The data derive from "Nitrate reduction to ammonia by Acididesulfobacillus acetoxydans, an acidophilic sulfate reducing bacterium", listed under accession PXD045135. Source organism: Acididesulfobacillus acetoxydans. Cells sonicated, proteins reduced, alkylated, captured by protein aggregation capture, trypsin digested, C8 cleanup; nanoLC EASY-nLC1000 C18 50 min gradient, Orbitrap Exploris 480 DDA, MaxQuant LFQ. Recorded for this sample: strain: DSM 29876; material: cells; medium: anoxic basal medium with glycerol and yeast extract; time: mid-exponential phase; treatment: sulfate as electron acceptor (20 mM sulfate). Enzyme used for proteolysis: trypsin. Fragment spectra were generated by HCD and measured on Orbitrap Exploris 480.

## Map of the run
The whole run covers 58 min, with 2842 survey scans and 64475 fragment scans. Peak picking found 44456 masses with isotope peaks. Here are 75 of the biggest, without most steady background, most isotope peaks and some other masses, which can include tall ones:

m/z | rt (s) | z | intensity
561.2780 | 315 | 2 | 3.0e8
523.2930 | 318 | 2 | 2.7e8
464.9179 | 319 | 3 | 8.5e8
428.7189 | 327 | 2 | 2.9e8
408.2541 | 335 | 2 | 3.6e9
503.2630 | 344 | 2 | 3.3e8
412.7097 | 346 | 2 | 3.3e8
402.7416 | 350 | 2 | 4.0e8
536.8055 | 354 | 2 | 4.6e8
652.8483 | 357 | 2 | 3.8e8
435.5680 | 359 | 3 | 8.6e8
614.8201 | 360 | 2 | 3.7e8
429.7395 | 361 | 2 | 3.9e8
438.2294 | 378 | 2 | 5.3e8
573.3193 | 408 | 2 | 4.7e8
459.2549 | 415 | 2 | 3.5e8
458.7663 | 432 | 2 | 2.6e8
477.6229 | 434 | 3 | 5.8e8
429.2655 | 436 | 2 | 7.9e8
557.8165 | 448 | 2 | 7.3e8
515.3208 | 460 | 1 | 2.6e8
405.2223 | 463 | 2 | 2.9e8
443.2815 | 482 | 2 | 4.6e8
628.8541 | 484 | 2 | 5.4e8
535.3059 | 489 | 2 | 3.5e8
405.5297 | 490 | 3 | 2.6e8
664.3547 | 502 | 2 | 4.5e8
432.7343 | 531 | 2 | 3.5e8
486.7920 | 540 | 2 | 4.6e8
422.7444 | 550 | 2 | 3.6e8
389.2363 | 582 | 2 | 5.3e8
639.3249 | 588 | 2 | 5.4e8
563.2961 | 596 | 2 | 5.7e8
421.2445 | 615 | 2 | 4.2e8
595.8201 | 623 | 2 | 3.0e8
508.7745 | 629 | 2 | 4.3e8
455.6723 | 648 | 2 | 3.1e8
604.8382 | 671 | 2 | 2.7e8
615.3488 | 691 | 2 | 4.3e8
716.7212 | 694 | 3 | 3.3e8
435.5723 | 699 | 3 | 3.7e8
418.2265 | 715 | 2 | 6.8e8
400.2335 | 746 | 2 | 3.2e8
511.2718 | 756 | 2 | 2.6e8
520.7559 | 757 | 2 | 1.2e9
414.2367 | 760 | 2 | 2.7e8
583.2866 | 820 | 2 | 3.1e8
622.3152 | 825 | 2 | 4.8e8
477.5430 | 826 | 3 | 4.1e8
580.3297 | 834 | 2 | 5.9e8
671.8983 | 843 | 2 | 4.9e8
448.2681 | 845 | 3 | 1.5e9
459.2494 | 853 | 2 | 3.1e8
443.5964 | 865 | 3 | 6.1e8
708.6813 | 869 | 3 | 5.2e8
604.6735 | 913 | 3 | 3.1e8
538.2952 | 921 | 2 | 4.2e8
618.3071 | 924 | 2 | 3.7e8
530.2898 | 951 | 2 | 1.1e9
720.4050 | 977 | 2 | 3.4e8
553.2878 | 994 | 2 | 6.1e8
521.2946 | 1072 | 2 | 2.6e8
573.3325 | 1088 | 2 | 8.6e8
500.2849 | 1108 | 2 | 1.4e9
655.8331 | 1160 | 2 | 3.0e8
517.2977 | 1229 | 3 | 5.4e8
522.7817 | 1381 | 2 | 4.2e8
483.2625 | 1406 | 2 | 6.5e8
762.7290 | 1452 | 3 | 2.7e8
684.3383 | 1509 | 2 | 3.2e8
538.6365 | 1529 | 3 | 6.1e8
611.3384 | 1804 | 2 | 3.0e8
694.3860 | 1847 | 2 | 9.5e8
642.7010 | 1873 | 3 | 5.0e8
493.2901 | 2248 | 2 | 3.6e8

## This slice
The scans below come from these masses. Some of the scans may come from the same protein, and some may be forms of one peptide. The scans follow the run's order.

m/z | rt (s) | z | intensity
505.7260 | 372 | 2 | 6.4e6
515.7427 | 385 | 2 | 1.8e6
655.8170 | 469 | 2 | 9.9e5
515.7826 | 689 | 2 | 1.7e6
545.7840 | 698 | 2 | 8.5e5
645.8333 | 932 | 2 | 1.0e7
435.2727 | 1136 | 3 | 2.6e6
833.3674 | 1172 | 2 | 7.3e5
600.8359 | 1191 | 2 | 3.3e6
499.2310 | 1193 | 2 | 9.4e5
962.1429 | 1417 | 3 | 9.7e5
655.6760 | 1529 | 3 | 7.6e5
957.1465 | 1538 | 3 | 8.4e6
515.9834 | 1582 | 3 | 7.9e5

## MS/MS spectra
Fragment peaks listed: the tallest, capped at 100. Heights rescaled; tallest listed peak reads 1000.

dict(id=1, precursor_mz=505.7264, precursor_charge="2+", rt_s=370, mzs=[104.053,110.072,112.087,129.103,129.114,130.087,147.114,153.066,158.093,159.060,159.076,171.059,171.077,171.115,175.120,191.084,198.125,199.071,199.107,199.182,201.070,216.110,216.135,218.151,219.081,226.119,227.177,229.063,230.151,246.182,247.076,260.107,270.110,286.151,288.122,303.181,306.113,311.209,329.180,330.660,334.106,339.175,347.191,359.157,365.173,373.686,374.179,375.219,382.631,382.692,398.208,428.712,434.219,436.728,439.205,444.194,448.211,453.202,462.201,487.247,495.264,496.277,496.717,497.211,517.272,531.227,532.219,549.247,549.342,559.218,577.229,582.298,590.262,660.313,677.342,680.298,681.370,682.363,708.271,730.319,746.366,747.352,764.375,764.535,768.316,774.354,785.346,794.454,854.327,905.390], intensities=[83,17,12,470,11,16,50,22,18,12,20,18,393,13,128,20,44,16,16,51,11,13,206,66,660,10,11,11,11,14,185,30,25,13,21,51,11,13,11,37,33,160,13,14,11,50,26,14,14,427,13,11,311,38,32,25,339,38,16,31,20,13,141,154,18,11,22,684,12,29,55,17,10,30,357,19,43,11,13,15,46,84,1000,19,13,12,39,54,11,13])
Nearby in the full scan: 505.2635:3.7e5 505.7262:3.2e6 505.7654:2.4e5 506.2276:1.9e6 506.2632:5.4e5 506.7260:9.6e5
What each peak is: y1 175.12 | y2 303.18 | y3 434.22 | y4 549.25 | y5 677.34 | y5++ 339.18 | y6 764.38 | y6++ 382.69 | y7++ 448.21 | b2 247.08 | b3 334.11 | b4 462.20 | b5 577.23 | b6 708.27 | y1-NH3 158.09 | y2-NH3 286.15 | y4-NH3 532.22 | y5-NH3 660.31 | y5-NH3++ 330.66 | y6-H2O 746.37 | y6-NH3 747.35 | y6-H2O++ 373.69 | y6-NH3++ 374.18 | y7-H2O++ 439.21 | b2-H2O 229.06 | b4-H2O 444.19 | b5-H2O 559.22 | a2 219.08 | a3 306.11 | prec-H2O++ 496.72 | prec-NH3++ 497.21 | internal SK-H2O 198.13 | internal SK 216.14 | internal MQ 260.11 | Imm-M 104.05 | Imm-R-NH3 112.09 | Imm-R 129.11
Likeliest peptide: DMSKDMQR [99%]
From: Ferritin-related protein (DEACI_2402, A0A8S0WP70)

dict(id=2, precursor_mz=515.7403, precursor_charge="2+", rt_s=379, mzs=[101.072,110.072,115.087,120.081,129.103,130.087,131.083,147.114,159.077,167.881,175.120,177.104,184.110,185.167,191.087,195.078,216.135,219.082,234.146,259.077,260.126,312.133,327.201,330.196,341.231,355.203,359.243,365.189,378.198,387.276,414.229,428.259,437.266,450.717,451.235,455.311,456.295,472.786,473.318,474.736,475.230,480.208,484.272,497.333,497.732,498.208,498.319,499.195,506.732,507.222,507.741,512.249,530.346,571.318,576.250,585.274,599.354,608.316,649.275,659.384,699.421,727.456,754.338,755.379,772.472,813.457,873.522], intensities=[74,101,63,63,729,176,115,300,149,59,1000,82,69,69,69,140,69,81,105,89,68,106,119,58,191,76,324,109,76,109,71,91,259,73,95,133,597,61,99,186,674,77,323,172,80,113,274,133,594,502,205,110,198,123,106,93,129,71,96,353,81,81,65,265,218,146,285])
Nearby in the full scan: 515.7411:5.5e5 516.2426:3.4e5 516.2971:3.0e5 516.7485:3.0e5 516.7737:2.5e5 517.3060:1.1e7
What each peak is: y1 147.11 | y2 234.15 | y3 365.19 | y4 480.21 | y5 608.32 | y6 755.38 | y6++ 378.20 | y1-H2O 129.10 | y1-NH3 130.09 | y2-H2O 216.14 | b2-NH3 259.08 | b5-NH3 649.28 | a1 101.07 | prec-H2O++ 506.73 | prec-NH3++ 507.22 | Imm-F 120.08
Likeliest peptide: QM[Oxidation]FKDMSK [99%]
From: Ferritin-related protein (DEACI_2402, A0A8S0WP70)
Likely co-fragmented peptide: M[Oxidation]ANKDPLAR/2 at m/z 516.27, with y1 175.12 | b2 219.08 | y3 359.24 | y4 456.30 | b5 576.25 | y6 699.42

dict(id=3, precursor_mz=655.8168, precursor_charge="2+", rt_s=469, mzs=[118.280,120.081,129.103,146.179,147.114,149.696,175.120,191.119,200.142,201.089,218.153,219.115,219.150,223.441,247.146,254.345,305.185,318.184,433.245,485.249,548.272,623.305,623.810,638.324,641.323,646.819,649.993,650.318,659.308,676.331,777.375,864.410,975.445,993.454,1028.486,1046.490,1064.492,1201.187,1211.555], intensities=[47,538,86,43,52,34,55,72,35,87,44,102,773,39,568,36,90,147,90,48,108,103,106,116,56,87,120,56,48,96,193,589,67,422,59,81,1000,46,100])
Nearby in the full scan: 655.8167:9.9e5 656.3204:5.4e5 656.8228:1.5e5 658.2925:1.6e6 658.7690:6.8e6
What each peak is: y1 147.11 | y2 218.15 | y3 305.19 | y4 433.25 | y5 548.27 | y6 676.33 | y7 777.38 | y8 864.41 | y9 993.45 | y10 1064.49 | y11 1211.56 | b2 247.15 | b3 318.18 | y1-H2O 129.10 | y2-H2O 200.14 | y6-NH3 659.31 | y9-H2O 975.45 | y10-H2O 1046.49 | a2 219.15 | prec-H2O++ 646.82 | internal FA-CO 191.12 | internal AE 201.09 | internal FA 219.12 | Imm-F 120.08
Likeliest peptide: VFAESTQDQSAK [99%]
From: Ferritin-related protein (DEACI_2402, A0A8S0WP70)

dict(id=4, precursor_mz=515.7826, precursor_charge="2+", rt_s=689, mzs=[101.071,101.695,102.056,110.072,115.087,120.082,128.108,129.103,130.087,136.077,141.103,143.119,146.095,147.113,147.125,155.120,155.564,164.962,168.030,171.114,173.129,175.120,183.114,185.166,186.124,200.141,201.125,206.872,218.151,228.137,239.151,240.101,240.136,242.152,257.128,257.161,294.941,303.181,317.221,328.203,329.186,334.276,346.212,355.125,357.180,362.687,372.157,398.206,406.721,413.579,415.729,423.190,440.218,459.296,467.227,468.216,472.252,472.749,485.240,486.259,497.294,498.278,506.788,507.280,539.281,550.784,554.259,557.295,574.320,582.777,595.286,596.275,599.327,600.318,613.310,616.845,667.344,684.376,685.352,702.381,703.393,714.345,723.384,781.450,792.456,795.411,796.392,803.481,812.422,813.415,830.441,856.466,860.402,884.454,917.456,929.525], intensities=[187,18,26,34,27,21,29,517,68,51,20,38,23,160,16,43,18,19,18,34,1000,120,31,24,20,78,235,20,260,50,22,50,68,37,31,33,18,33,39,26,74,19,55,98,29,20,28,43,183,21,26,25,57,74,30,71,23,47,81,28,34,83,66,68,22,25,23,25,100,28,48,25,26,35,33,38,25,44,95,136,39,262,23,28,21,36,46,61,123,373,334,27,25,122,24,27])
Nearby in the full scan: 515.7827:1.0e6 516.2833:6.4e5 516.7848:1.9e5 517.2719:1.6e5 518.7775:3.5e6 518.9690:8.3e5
What each peak is: y2 218.15 | y3 346.21 | y4 459.30 | y5 574.32 | y6 702.38 | y7 830.44 | y7++ 415.73 | b2 201.13 | b3 329.19 | b6 685.35 | b7 813.42 | y2-H2O 200.14 | y3-H2O 328.20 | y5-NH3 557.30 | y6-H2O 684.38 | y7-H2O 812.42 | y7-H2O++ 406.72 | b2-H2O 183.11 | b4-NH3 440.22 | b5-H2O 554.26 | b6-H2O 667.34 | b7-H2O 795.41 | b7-NH3 796.39 | a2 173.13 | internal VQ 228.14 | internal LQ 242.15 | internal QQ 257.13 | internal QK 257.16 | internal QDL 357.18 | internal QQDL 485.24 | Imm-Q 101.07
Likeliest peptide: TVQQDLQKA [99%]
From: Ferritin-related protein (DEACI_2402, A0A8S0WP70)

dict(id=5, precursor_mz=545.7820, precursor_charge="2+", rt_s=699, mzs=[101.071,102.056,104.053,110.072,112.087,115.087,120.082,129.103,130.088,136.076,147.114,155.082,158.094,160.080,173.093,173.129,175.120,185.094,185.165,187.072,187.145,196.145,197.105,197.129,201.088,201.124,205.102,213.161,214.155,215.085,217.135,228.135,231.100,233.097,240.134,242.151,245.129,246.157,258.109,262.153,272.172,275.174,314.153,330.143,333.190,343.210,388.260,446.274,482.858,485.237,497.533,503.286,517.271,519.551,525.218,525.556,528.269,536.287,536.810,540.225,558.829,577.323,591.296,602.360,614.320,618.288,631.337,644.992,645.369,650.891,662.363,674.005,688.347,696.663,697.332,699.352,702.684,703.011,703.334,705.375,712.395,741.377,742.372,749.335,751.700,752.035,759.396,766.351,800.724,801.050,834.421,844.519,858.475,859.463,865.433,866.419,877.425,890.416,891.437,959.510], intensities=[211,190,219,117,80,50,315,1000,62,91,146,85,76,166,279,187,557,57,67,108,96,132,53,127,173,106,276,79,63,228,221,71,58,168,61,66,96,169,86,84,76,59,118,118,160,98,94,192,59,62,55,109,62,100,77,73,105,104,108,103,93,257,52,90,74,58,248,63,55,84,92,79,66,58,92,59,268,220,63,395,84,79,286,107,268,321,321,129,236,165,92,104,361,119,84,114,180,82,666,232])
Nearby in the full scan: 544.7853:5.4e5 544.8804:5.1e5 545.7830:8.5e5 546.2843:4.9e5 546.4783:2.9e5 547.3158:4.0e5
What each peak is: y1 147.11 | y2 275.17 | y3 388.26 | y4 503.29 | y5 631.34 | y6 759.40 | y7 858.48 | y8 959.51 | b2 233.10 | y1-H2O 129.10 | y1-NH3 130.09 | y5-NH3 614.32 | y6-NH3 742.37 | b2-H2O 215.09 | b3-H2O 314.15 | a2 205.10 | internal QQDL 485.24 | Imm-Q 101.07 | Imm-M 104.05
Likeliest peptide: MTVQQDLQK [99%]
From: Ferritin-related protein (DEACI_2402, A0A8S0WP70)
Likely co-fragmented peptide: AEGEQMLASR/2 at m/z 546.26, with y1 175.12 | b2 201.09 | b3 258.11 | y2 262.15 | y3 333.19 | y4 446.27 | y6 705.38 | y7 834.42 | y8 891.44

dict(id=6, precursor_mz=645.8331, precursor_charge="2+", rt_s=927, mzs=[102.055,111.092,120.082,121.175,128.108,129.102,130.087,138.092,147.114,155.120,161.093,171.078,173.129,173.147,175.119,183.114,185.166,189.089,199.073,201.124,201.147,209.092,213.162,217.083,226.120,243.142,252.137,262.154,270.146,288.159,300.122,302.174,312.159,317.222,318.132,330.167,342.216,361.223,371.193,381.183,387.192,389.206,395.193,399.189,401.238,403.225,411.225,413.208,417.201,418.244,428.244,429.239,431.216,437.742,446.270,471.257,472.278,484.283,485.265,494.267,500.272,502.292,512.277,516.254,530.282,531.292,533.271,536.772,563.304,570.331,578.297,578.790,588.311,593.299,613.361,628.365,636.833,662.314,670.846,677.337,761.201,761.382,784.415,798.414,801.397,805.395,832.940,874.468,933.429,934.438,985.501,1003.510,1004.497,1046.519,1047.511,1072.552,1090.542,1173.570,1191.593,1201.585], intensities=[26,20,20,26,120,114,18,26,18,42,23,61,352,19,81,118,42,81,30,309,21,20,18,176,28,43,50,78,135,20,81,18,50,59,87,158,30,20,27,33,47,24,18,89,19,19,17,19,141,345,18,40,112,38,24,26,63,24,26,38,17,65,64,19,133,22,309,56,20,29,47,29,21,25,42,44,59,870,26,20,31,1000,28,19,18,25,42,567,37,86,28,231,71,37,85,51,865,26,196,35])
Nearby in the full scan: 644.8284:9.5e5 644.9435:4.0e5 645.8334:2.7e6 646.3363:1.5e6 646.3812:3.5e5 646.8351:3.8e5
What each peak is: y1 175.12 | y2 262.15 | y3 361.22 | y4 418.24 | y5 533.27 | y6 662.31 | y7 761.38 | y8 874.47 | y8++ 437.74 | y9 1003.51 | y10 1090.54 | y11 1191.59 | b2 201.12 | b3 288.16 | b4 417.20 | b5 530.28 | y9-H2O 985.50 | y10-H2O++ 536.77 | y11-H2O 1173.57 | b2-H2O 183.11 | b3-H2O 270.15 | b4-H2O 399.19 | b5-H2O 512.28 | a2 173.13 | a4 389.21 | a5 502.29 | prec-H2O++ 636.83 | internal TS-CO 161.09 | internal TS-H2O 171.08 | internal LV-CO 185.17 | internal TS 189.09 | internal SE-H2O 199.07 | internal LV 213.16 | internal SE 217.08 | internal TSE-H2O 300.12 | internal SEL-H2O 312.16 | internal TSE 318.13 | internal SEL 330.17 | internal SELV 429.24 | internal TSEL 431.22 | Imm-E 102.06
Likeliest peptide: VTSELVEDGVSR [99%]
From: DUF948 domain-containing protein (DEACI_0705, A0A8S0XAL3)

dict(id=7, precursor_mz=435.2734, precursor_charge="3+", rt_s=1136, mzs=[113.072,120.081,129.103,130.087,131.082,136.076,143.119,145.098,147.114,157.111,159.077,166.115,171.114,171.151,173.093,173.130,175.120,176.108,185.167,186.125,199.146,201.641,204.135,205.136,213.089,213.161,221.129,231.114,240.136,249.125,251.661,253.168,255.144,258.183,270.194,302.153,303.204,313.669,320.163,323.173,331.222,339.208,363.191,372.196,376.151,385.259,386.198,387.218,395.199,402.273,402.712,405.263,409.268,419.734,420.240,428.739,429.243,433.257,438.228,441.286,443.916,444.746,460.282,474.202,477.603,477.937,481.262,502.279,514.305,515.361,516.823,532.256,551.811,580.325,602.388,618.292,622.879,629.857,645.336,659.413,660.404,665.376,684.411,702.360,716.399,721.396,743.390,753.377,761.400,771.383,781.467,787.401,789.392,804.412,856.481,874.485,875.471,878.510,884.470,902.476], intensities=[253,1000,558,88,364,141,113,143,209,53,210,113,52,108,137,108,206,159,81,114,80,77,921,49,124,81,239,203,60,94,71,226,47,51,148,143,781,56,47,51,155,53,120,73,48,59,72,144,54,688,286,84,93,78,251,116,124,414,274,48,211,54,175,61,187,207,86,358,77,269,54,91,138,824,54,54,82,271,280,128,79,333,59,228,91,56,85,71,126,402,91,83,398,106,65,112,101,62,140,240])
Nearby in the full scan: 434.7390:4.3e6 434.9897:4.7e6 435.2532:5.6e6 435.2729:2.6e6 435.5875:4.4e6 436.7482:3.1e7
What each peak is: y1 175.12 | y3 385.26 | y4 514.31 | y6 684.41 | y7 781.47 | y8 878.51 | b2++ 157.11 | b8++ 460.28 | b9++ 516.82 | y2-NH3 255.14 | b3-NH3 409.27 | b3-NH3++ 205.14 | b5-H2O 602.39 | b6-H2O 659.41 | b6-NH3 660.40
Likeliest peptide: RRLPPGLELPR [90%]
From: NH(3)-dependent NAD(+) synthetase (nadE, A0A8S0XAR9)
Likely co-fragmented peptide: LRYPDGSLVVGK/3 at m/z 435.25, with y1 147.11 | y2 204.14 | b2 270.19 | y3 303.20 | y4 402.27 | b3 433.26 | y5 515.36 | b6 702.36 | b7 789.39 | b8 902.48

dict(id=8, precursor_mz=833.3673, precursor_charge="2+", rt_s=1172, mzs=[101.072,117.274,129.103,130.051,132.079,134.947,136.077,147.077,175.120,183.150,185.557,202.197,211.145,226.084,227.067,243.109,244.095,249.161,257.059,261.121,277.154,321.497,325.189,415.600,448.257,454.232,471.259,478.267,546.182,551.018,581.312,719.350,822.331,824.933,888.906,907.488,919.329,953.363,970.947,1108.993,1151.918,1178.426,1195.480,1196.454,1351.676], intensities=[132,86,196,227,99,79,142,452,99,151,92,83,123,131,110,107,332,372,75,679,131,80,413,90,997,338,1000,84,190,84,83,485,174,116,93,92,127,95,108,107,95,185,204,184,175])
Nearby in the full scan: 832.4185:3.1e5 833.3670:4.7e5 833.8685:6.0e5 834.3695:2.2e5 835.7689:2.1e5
What each peak is: y1 147.08 | y2 261.12 | y4 471.26 | b2 277.15 | b7 822.33 | b8 953.36 | b10 1195.48 | y1-NH3 130.05 | y2-H2O 243.11 | y2-NH3 244.10 | y4-NH3 454.23 | a2 249.16 | internal PL-CO 183.15 | internal PL 211.15 | internal PLN 325.19 | Imm-Q 101.07 | Imm-Y 136.08
Likeliest peptide: YISDNNDMNQPLNQ [90%]
From: Ferritin-related protein (DEACI_2402, A0A8S0WP70)

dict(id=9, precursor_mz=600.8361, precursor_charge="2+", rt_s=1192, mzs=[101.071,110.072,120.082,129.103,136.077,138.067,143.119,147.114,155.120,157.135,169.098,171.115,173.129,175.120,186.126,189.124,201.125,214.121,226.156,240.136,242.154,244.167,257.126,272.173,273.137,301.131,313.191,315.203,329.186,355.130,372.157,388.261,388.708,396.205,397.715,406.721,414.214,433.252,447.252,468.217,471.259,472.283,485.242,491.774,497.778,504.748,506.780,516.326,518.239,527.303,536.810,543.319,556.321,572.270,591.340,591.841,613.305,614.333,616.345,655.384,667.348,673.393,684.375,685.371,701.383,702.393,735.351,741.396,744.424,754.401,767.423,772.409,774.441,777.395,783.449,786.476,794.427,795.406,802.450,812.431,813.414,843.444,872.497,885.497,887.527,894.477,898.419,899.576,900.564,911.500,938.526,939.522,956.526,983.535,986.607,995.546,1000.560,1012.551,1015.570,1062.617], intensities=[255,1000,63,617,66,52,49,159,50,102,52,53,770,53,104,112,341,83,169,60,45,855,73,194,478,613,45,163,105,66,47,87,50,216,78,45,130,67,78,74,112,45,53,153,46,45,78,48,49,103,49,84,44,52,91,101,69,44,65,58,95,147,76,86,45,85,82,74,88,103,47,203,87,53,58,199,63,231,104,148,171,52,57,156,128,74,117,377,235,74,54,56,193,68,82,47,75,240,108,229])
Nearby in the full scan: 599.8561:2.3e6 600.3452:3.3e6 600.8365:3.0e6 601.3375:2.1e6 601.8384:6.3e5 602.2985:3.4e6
Against scan 4, this peptide measures about 170.11 Da heavier. Shared peaks include that scan's b2, b3 and b7. Moved by the same mass: that scan's y2 to 388.26 (y4 here), y3 to 516.33 (y5 here), y5 to 744.42 (y7 here), y6 to 872.50 (y8 here), y7 to 1000.56 (y9 here).
What each peak is: y2 189.12 | y4 388.26 | y5 516.33 | y6++ 315.20 | y7 744.42 | y8 872.50 | y9 1000.56 | b2 201.13 | b3 329.19 | b5 572.27 | b7 813.41 | b8++ 471.26 | b9 1012.55 | b9++ 506.78 | b10++ 556.32 | y2-H2O 171.12 | y3-H2O 242.15 | y9-NH3 983.54 | y9-H2O++ 491.77 | b6-H2O 667.35 | b7-H2O 795.41 | b9-H2O++ 497.78 | a2 173.13 | prec-H2O++ 591.84 | internal QQD 372.16 | internal QQDL 485.24 | Imm-Q 101.07
Likeliest peptide: TVQQDLQKAVA [99%]
From: Ferritin-related protein (DEACI_2402, A0A8S0WP70)

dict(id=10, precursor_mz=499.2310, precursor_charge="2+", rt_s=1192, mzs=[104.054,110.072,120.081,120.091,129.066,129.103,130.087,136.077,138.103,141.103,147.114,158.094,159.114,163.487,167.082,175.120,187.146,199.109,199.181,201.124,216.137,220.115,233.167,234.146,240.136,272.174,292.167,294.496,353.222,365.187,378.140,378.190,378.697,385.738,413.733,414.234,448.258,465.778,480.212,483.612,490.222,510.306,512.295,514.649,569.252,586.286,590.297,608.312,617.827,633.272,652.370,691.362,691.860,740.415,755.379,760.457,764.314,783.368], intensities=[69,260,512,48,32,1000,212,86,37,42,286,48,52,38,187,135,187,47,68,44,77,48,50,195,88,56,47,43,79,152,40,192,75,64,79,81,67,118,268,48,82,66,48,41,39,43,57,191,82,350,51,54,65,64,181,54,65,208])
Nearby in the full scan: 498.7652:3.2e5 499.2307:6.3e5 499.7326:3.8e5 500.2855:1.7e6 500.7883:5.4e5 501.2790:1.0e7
Relative to scan 2, the neutral mass is about 33.02 Da lighter. Recurring here: scan 2's y1, y2, y3, y4, y5, y6 and y6++.
What each peak is: y1 147.11 | y2 234.15 | y3 365.19 | y4 480.21 | y5 608.31 | y6 755.38 | y6++ 378.19 | b5 633.27 | b6 764.31 | y1-H2O 129.10 | y1-NH3 130.09 | y2-H2O 216.14 | y5-H2O 590.30 | prec-H2O++ 490.22 | Imm-M 104.05 | Imm-F 120.08
Likeliest peptide: [Gln->pyro-Glu]-QMFKDMSK [99%]
From: Ferritin-related protein (DEACI_2402, A0A8S0WP70)

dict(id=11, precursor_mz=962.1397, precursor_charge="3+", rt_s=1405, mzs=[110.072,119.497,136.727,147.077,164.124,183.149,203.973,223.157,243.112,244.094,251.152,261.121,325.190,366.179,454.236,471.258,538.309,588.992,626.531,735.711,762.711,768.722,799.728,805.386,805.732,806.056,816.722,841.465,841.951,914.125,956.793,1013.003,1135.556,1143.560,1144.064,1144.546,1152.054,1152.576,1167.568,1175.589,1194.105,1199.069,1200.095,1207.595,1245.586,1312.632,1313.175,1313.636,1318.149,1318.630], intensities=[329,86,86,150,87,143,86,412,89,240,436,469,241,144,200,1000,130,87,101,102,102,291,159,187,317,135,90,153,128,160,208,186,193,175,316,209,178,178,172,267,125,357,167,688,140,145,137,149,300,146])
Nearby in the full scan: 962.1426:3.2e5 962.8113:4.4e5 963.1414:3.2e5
Against scan 8, this peptide measures about 1218.68 Da heavier. Shared peaks include scan 8's y1, y2 and y4.
What each peak is: y1 147.08 | y2 261.12 | y4 471.26 | b2 251.15 | b3 366.18 | b9++ 538.31 | b14++ 841.47 | b17++ 1013.00 | b19++ 1143.56 | b20++ 1207.60 | y2-H2O 243.11 | y2-NH3 244.09 | y4-NH3 454.24 | b20-NH3++ 1199.07 | a2 223.16 | internal PLN 325.19 | Imm-H 110.07 | b19++ iso1 1144.06
Likeliest peptide: HIDVLNNRLKYISDNNDM[Oxidation]NQPLNQ [90%]
From: Ferritin-related protein (DEACI_2402, A0A8S0WP70)

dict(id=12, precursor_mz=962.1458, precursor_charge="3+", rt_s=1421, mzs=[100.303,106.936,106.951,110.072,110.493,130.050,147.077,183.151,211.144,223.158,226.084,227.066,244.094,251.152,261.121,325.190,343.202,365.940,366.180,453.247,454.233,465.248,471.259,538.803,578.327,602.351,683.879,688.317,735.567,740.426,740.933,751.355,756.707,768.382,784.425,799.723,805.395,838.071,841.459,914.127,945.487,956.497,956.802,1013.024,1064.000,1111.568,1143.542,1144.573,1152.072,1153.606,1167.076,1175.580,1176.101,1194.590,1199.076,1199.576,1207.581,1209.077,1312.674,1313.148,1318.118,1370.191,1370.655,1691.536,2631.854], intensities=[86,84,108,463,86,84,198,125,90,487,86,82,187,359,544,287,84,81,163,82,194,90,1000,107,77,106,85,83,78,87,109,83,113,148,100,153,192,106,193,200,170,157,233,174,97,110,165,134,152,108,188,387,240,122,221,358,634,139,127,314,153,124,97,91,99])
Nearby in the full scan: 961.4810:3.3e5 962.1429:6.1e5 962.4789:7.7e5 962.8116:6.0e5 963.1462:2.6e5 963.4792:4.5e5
The same precursor as scan 11 and at about the same time. Recurring here: that scan's b3, b14++, b17++, b19++, b20++, y1, y2 and y4.
What each peak is: y1 147.08 | y2 261.12 | y4 471.26 | b2 251.15 | b3 366.18 | b4 465.25 | b5 578.33 | b10++ 602.35 | b11++ 683.88 | b12++ 740.43 | b14++ 841.46 | b17++ 1013.02 | b19++ 1143.54 | b20++ 1207.58 | b22++ 1312.67 | y1-NH3 130.05 | y2-NH3 244.09 | y4-H2O 453.25 | y4-NH3 454.23 | b8-NH3 945.49 | b20-NH3++ 1199.08 | a2 223.16 | internal PL-CO 183.15 | internal PL 211.14 | internal PLN 325.19 | Imm-H 110.07 | b12++ iso1 740.93 | b20-NH3++ iso1 1199.58
Likeliest peptide: HIDVLNNRLKYISDNNDM[Oxidation]NQPLNQ [99%]
From: Ferritin-related protein (DEACI_2402, A0A8S0WP70)

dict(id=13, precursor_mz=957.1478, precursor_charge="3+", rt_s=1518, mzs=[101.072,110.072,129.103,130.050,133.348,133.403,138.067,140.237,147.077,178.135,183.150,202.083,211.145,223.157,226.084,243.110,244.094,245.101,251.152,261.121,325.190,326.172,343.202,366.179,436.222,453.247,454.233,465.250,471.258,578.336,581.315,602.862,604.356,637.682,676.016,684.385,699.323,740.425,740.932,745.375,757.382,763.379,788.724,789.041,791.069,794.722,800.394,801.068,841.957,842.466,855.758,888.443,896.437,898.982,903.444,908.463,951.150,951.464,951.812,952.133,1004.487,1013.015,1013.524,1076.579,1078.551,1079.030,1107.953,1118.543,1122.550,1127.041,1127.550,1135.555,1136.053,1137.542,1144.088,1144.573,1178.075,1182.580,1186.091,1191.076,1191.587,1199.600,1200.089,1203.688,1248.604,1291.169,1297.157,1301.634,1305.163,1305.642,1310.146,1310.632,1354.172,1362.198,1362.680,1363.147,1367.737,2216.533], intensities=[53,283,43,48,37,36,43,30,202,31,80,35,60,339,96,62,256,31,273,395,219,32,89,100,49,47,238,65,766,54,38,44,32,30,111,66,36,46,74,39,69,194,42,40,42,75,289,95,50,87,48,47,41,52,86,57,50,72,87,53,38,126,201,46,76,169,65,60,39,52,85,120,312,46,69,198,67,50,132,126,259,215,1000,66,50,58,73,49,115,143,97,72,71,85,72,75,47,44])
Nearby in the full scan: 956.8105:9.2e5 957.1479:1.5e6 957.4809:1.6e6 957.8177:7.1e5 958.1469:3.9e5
Against scan 11, this peptide measures about 14.98 Da lighter. Recurring here: scan 11's b2, b3, y1, y2 and y4. Shifted by that mass, divided by the ion's charge: scan 11's b19++ to 1136.05, b20++ to 1200.09.
What each peak is: y1 147.08 | y2 261.12 | y4 471.26 | y22++ 1310.15 | b2 251.15 | b3 366.18 | b4 465.25 | b5 578.34 | b9 1076.58 | b11 1367.74 | b11++ 684.39 | b12++ 740.93 | b14++ 841.96 | b15++ 898.98 | b17++ 1013.52 | b18++ 1079.03 | b19++ 1136.05 | b20++ 1200.09 | b21++ 1248.60 | b22++ 1305.16 | b23++ 1362.20 | y1-NH3 130.05 | y2-H2O 243.11 | y2-NH3 244.09 | y4-H2O 453.25 | y4-NH3 454.23 | y19-H2O++ 1137.54 | y22-NH3++ 1301.63 | b17-H2O++ 1004.49 | b19-H2O++ 1127.04 | b19-NH3++ 1127.55 | b20-H2O++ 1191.08 | b20-NH3++ 1191.59 | a2 223.16 | prec-H2O+++ 951.15 | prec-NH3+++ 951.46 | internal PL-CO 183.15 | internal PL 211.15 | internal PLN 325.19 | Imm-Q 101.07 | Imm-H 110.07
Likeliest peptide: HIDVLNN[Deamidated]RLKYISDNNDMNQPLNQ [55%]; alternatively HIDVLN[Deamidated]NRLKYISDNNDMNQPLNQ [30%]
These differ only in where the modification sits.
From: Ferritin-related protein (DEACI_2402, A0A8S0WP70)

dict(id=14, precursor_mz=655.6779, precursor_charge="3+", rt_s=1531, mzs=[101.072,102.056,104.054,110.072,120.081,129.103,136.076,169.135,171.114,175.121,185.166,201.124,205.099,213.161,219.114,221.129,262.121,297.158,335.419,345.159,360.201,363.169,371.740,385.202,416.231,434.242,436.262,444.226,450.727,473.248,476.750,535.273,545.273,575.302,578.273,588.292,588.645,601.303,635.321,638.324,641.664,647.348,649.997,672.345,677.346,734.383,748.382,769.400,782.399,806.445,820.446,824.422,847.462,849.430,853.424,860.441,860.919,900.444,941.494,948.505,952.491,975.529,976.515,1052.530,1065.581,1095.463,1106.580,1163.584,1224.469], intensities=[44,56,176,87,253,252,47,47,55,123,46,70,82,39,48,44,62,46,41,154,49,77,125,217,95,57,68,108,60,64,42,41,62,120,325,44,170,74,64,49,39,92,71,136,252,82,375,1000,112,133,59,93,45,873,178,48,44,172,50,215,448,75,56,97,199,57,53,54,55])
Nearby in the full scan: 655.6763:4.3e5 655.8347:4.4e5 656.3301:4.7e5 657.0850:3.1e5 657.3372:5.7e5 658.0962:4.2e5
What each peak is: y1 175.12 | y4 473.25 | y5 601.30 | y6 672.35 | y7 769.40 | y7++ 385.20 | y8 900.44 | y8++ 450.73 | b2 219.11 | b8 853.42 | b9 952.49 | b9++ 476.75 | b10 1065.58 | b12++ 647.35 | b12-H2O++ 638.32 | prec-NH3+++ 650.00 | internal PAQ 297.16 | internal PEHSLA 635.32 | Imm-Q 101.07 | Imm-E 102.06 | Imm-M 104.05 | Imm-H 110.07 | Imm-F 120.08
Likeliest peptide: AFPEHSLAVIMPAQSNPR [99%]
From: NH(3)-dependent NAD(+) synthetase (nadE, A0A8S0XAR9)
Likely co-fragmented peptide: FGGTVTAVSMGGAR/2 at m/z 655.83, with b2 205.10 | b3 262.12 | y4 360.20 | b4 363.17 | y6 578.27 | y7 677.35 | y8 748.38 | y9 849.43 | y13 1163.58

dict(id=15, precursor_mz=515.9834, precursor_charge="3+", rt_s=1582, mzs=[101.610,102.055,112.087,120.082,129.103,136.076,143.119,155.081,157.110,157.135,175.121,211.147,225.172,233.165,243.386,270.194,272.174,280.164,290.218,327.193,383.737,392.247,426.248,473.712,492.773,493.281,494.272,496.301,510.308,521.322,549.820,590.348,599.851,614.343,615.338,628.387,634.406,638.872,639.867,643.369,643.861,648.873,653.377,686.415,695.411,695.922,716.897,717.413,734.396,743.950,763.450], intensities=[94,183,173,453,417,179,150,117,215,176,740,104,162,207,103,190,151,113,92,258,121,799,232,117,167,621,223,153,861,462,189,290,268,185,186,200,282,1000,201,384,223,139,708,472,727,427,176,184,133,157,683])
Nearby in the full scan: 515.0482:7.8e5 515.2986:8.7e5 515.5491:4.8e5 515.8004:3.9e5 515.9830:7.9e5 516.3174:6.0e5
What each peak is: y1 175.12 | y6++ 392.25 | y10++ 590.35 | y11++ 638.87 | y12++ 695.41 | b2 270.19 | b5 521.32 | b6 634.41 | b7 763.45 | b12++ 686.42 | y1-H2O 157.11 | y5-NH3 653.38 | y5-NH3++ 327.19 | y6-NH3++ 383.74 | prec-NH3+++ 510.31 | internal PG 155.08 | internal LP 211.15 | Imm-E 102.06 | Imm-R-NH3 112.09
Likeliest peptide: RLPPGLELPRLER [99%]
From: NH(3)-dependent NAD(+) synthetase (nadE, A0A8S0XAR9)

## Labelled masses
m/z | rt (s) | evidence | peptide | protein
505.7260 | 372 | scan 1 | DMSKDMQR | Ferritin-related protein (A0A8S0WP70)
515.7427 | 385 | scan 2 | QM[Oxidation]FKDMSK | Ferritin-related protein (A0A8S0WP70)
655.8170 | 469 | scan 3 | VFAESTQDQSAK | Ferritin-related protein (A0A8S0WP70)
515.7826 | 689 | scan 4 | TVQQDLQKA | Ferritin-related protein (A0A8S0WP70)
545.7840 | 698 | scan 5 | MTVQQDLQK | Ferritin-related protein (A0A8S0WP70)
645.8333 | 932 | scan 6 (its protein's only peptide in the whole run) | VTSELVEDGVSR | DUF948 domain-containing protein (A0A8S0XAL3) (rests on one peptide)
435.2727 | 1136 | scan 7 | RRLPPGLELPR | nadE
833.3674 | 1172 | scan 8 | YISDNNDMNQPLNQ | Ferritin-related protein (A0A8S0WP70)
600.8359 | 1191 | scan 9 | TVQQDLQKAVA | Ferritin-related protein (A0A8S0WP70)
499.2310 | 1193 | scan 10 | [Gln->pyro-Glu]-QMFKDMSK | Ferritin-related protein (A0A8S0WP70)
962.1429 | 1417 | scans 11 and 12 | HIDVLNNRLKYISDNNDM[Oxidation]NQPLNQ | Ferritin-related protein (A0A8S0WP70)
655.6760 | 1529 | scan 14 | AFPEHSLAVIMPAQSNPR | nadE
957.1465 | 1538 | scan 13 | HIDVLNN[Deamidated]RLKYISDNNDMNQPLNQ (site uncertain) | Ferritin-related protein (A0A8S0WP70)
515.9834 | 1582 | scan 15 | RLPPGLELPRLER | nadE

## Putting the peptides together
- Scans 1, 2, 3, 4, 5, 8, 9, 10, 11, 12 and 13: 8 peptides of Ferritin-related protein (DEACI_2402, A0A8S0WP70). These scans cover residues 1-12 and 23-70 of its 70 residues.
- Scans 7, 14 and 15: 3 peptides of NH(3)-dependent NAD(+) synthetase (nadE, A0A8S0XAR9). These scans cover residues 50-67 and 242-255 of its 257 residues.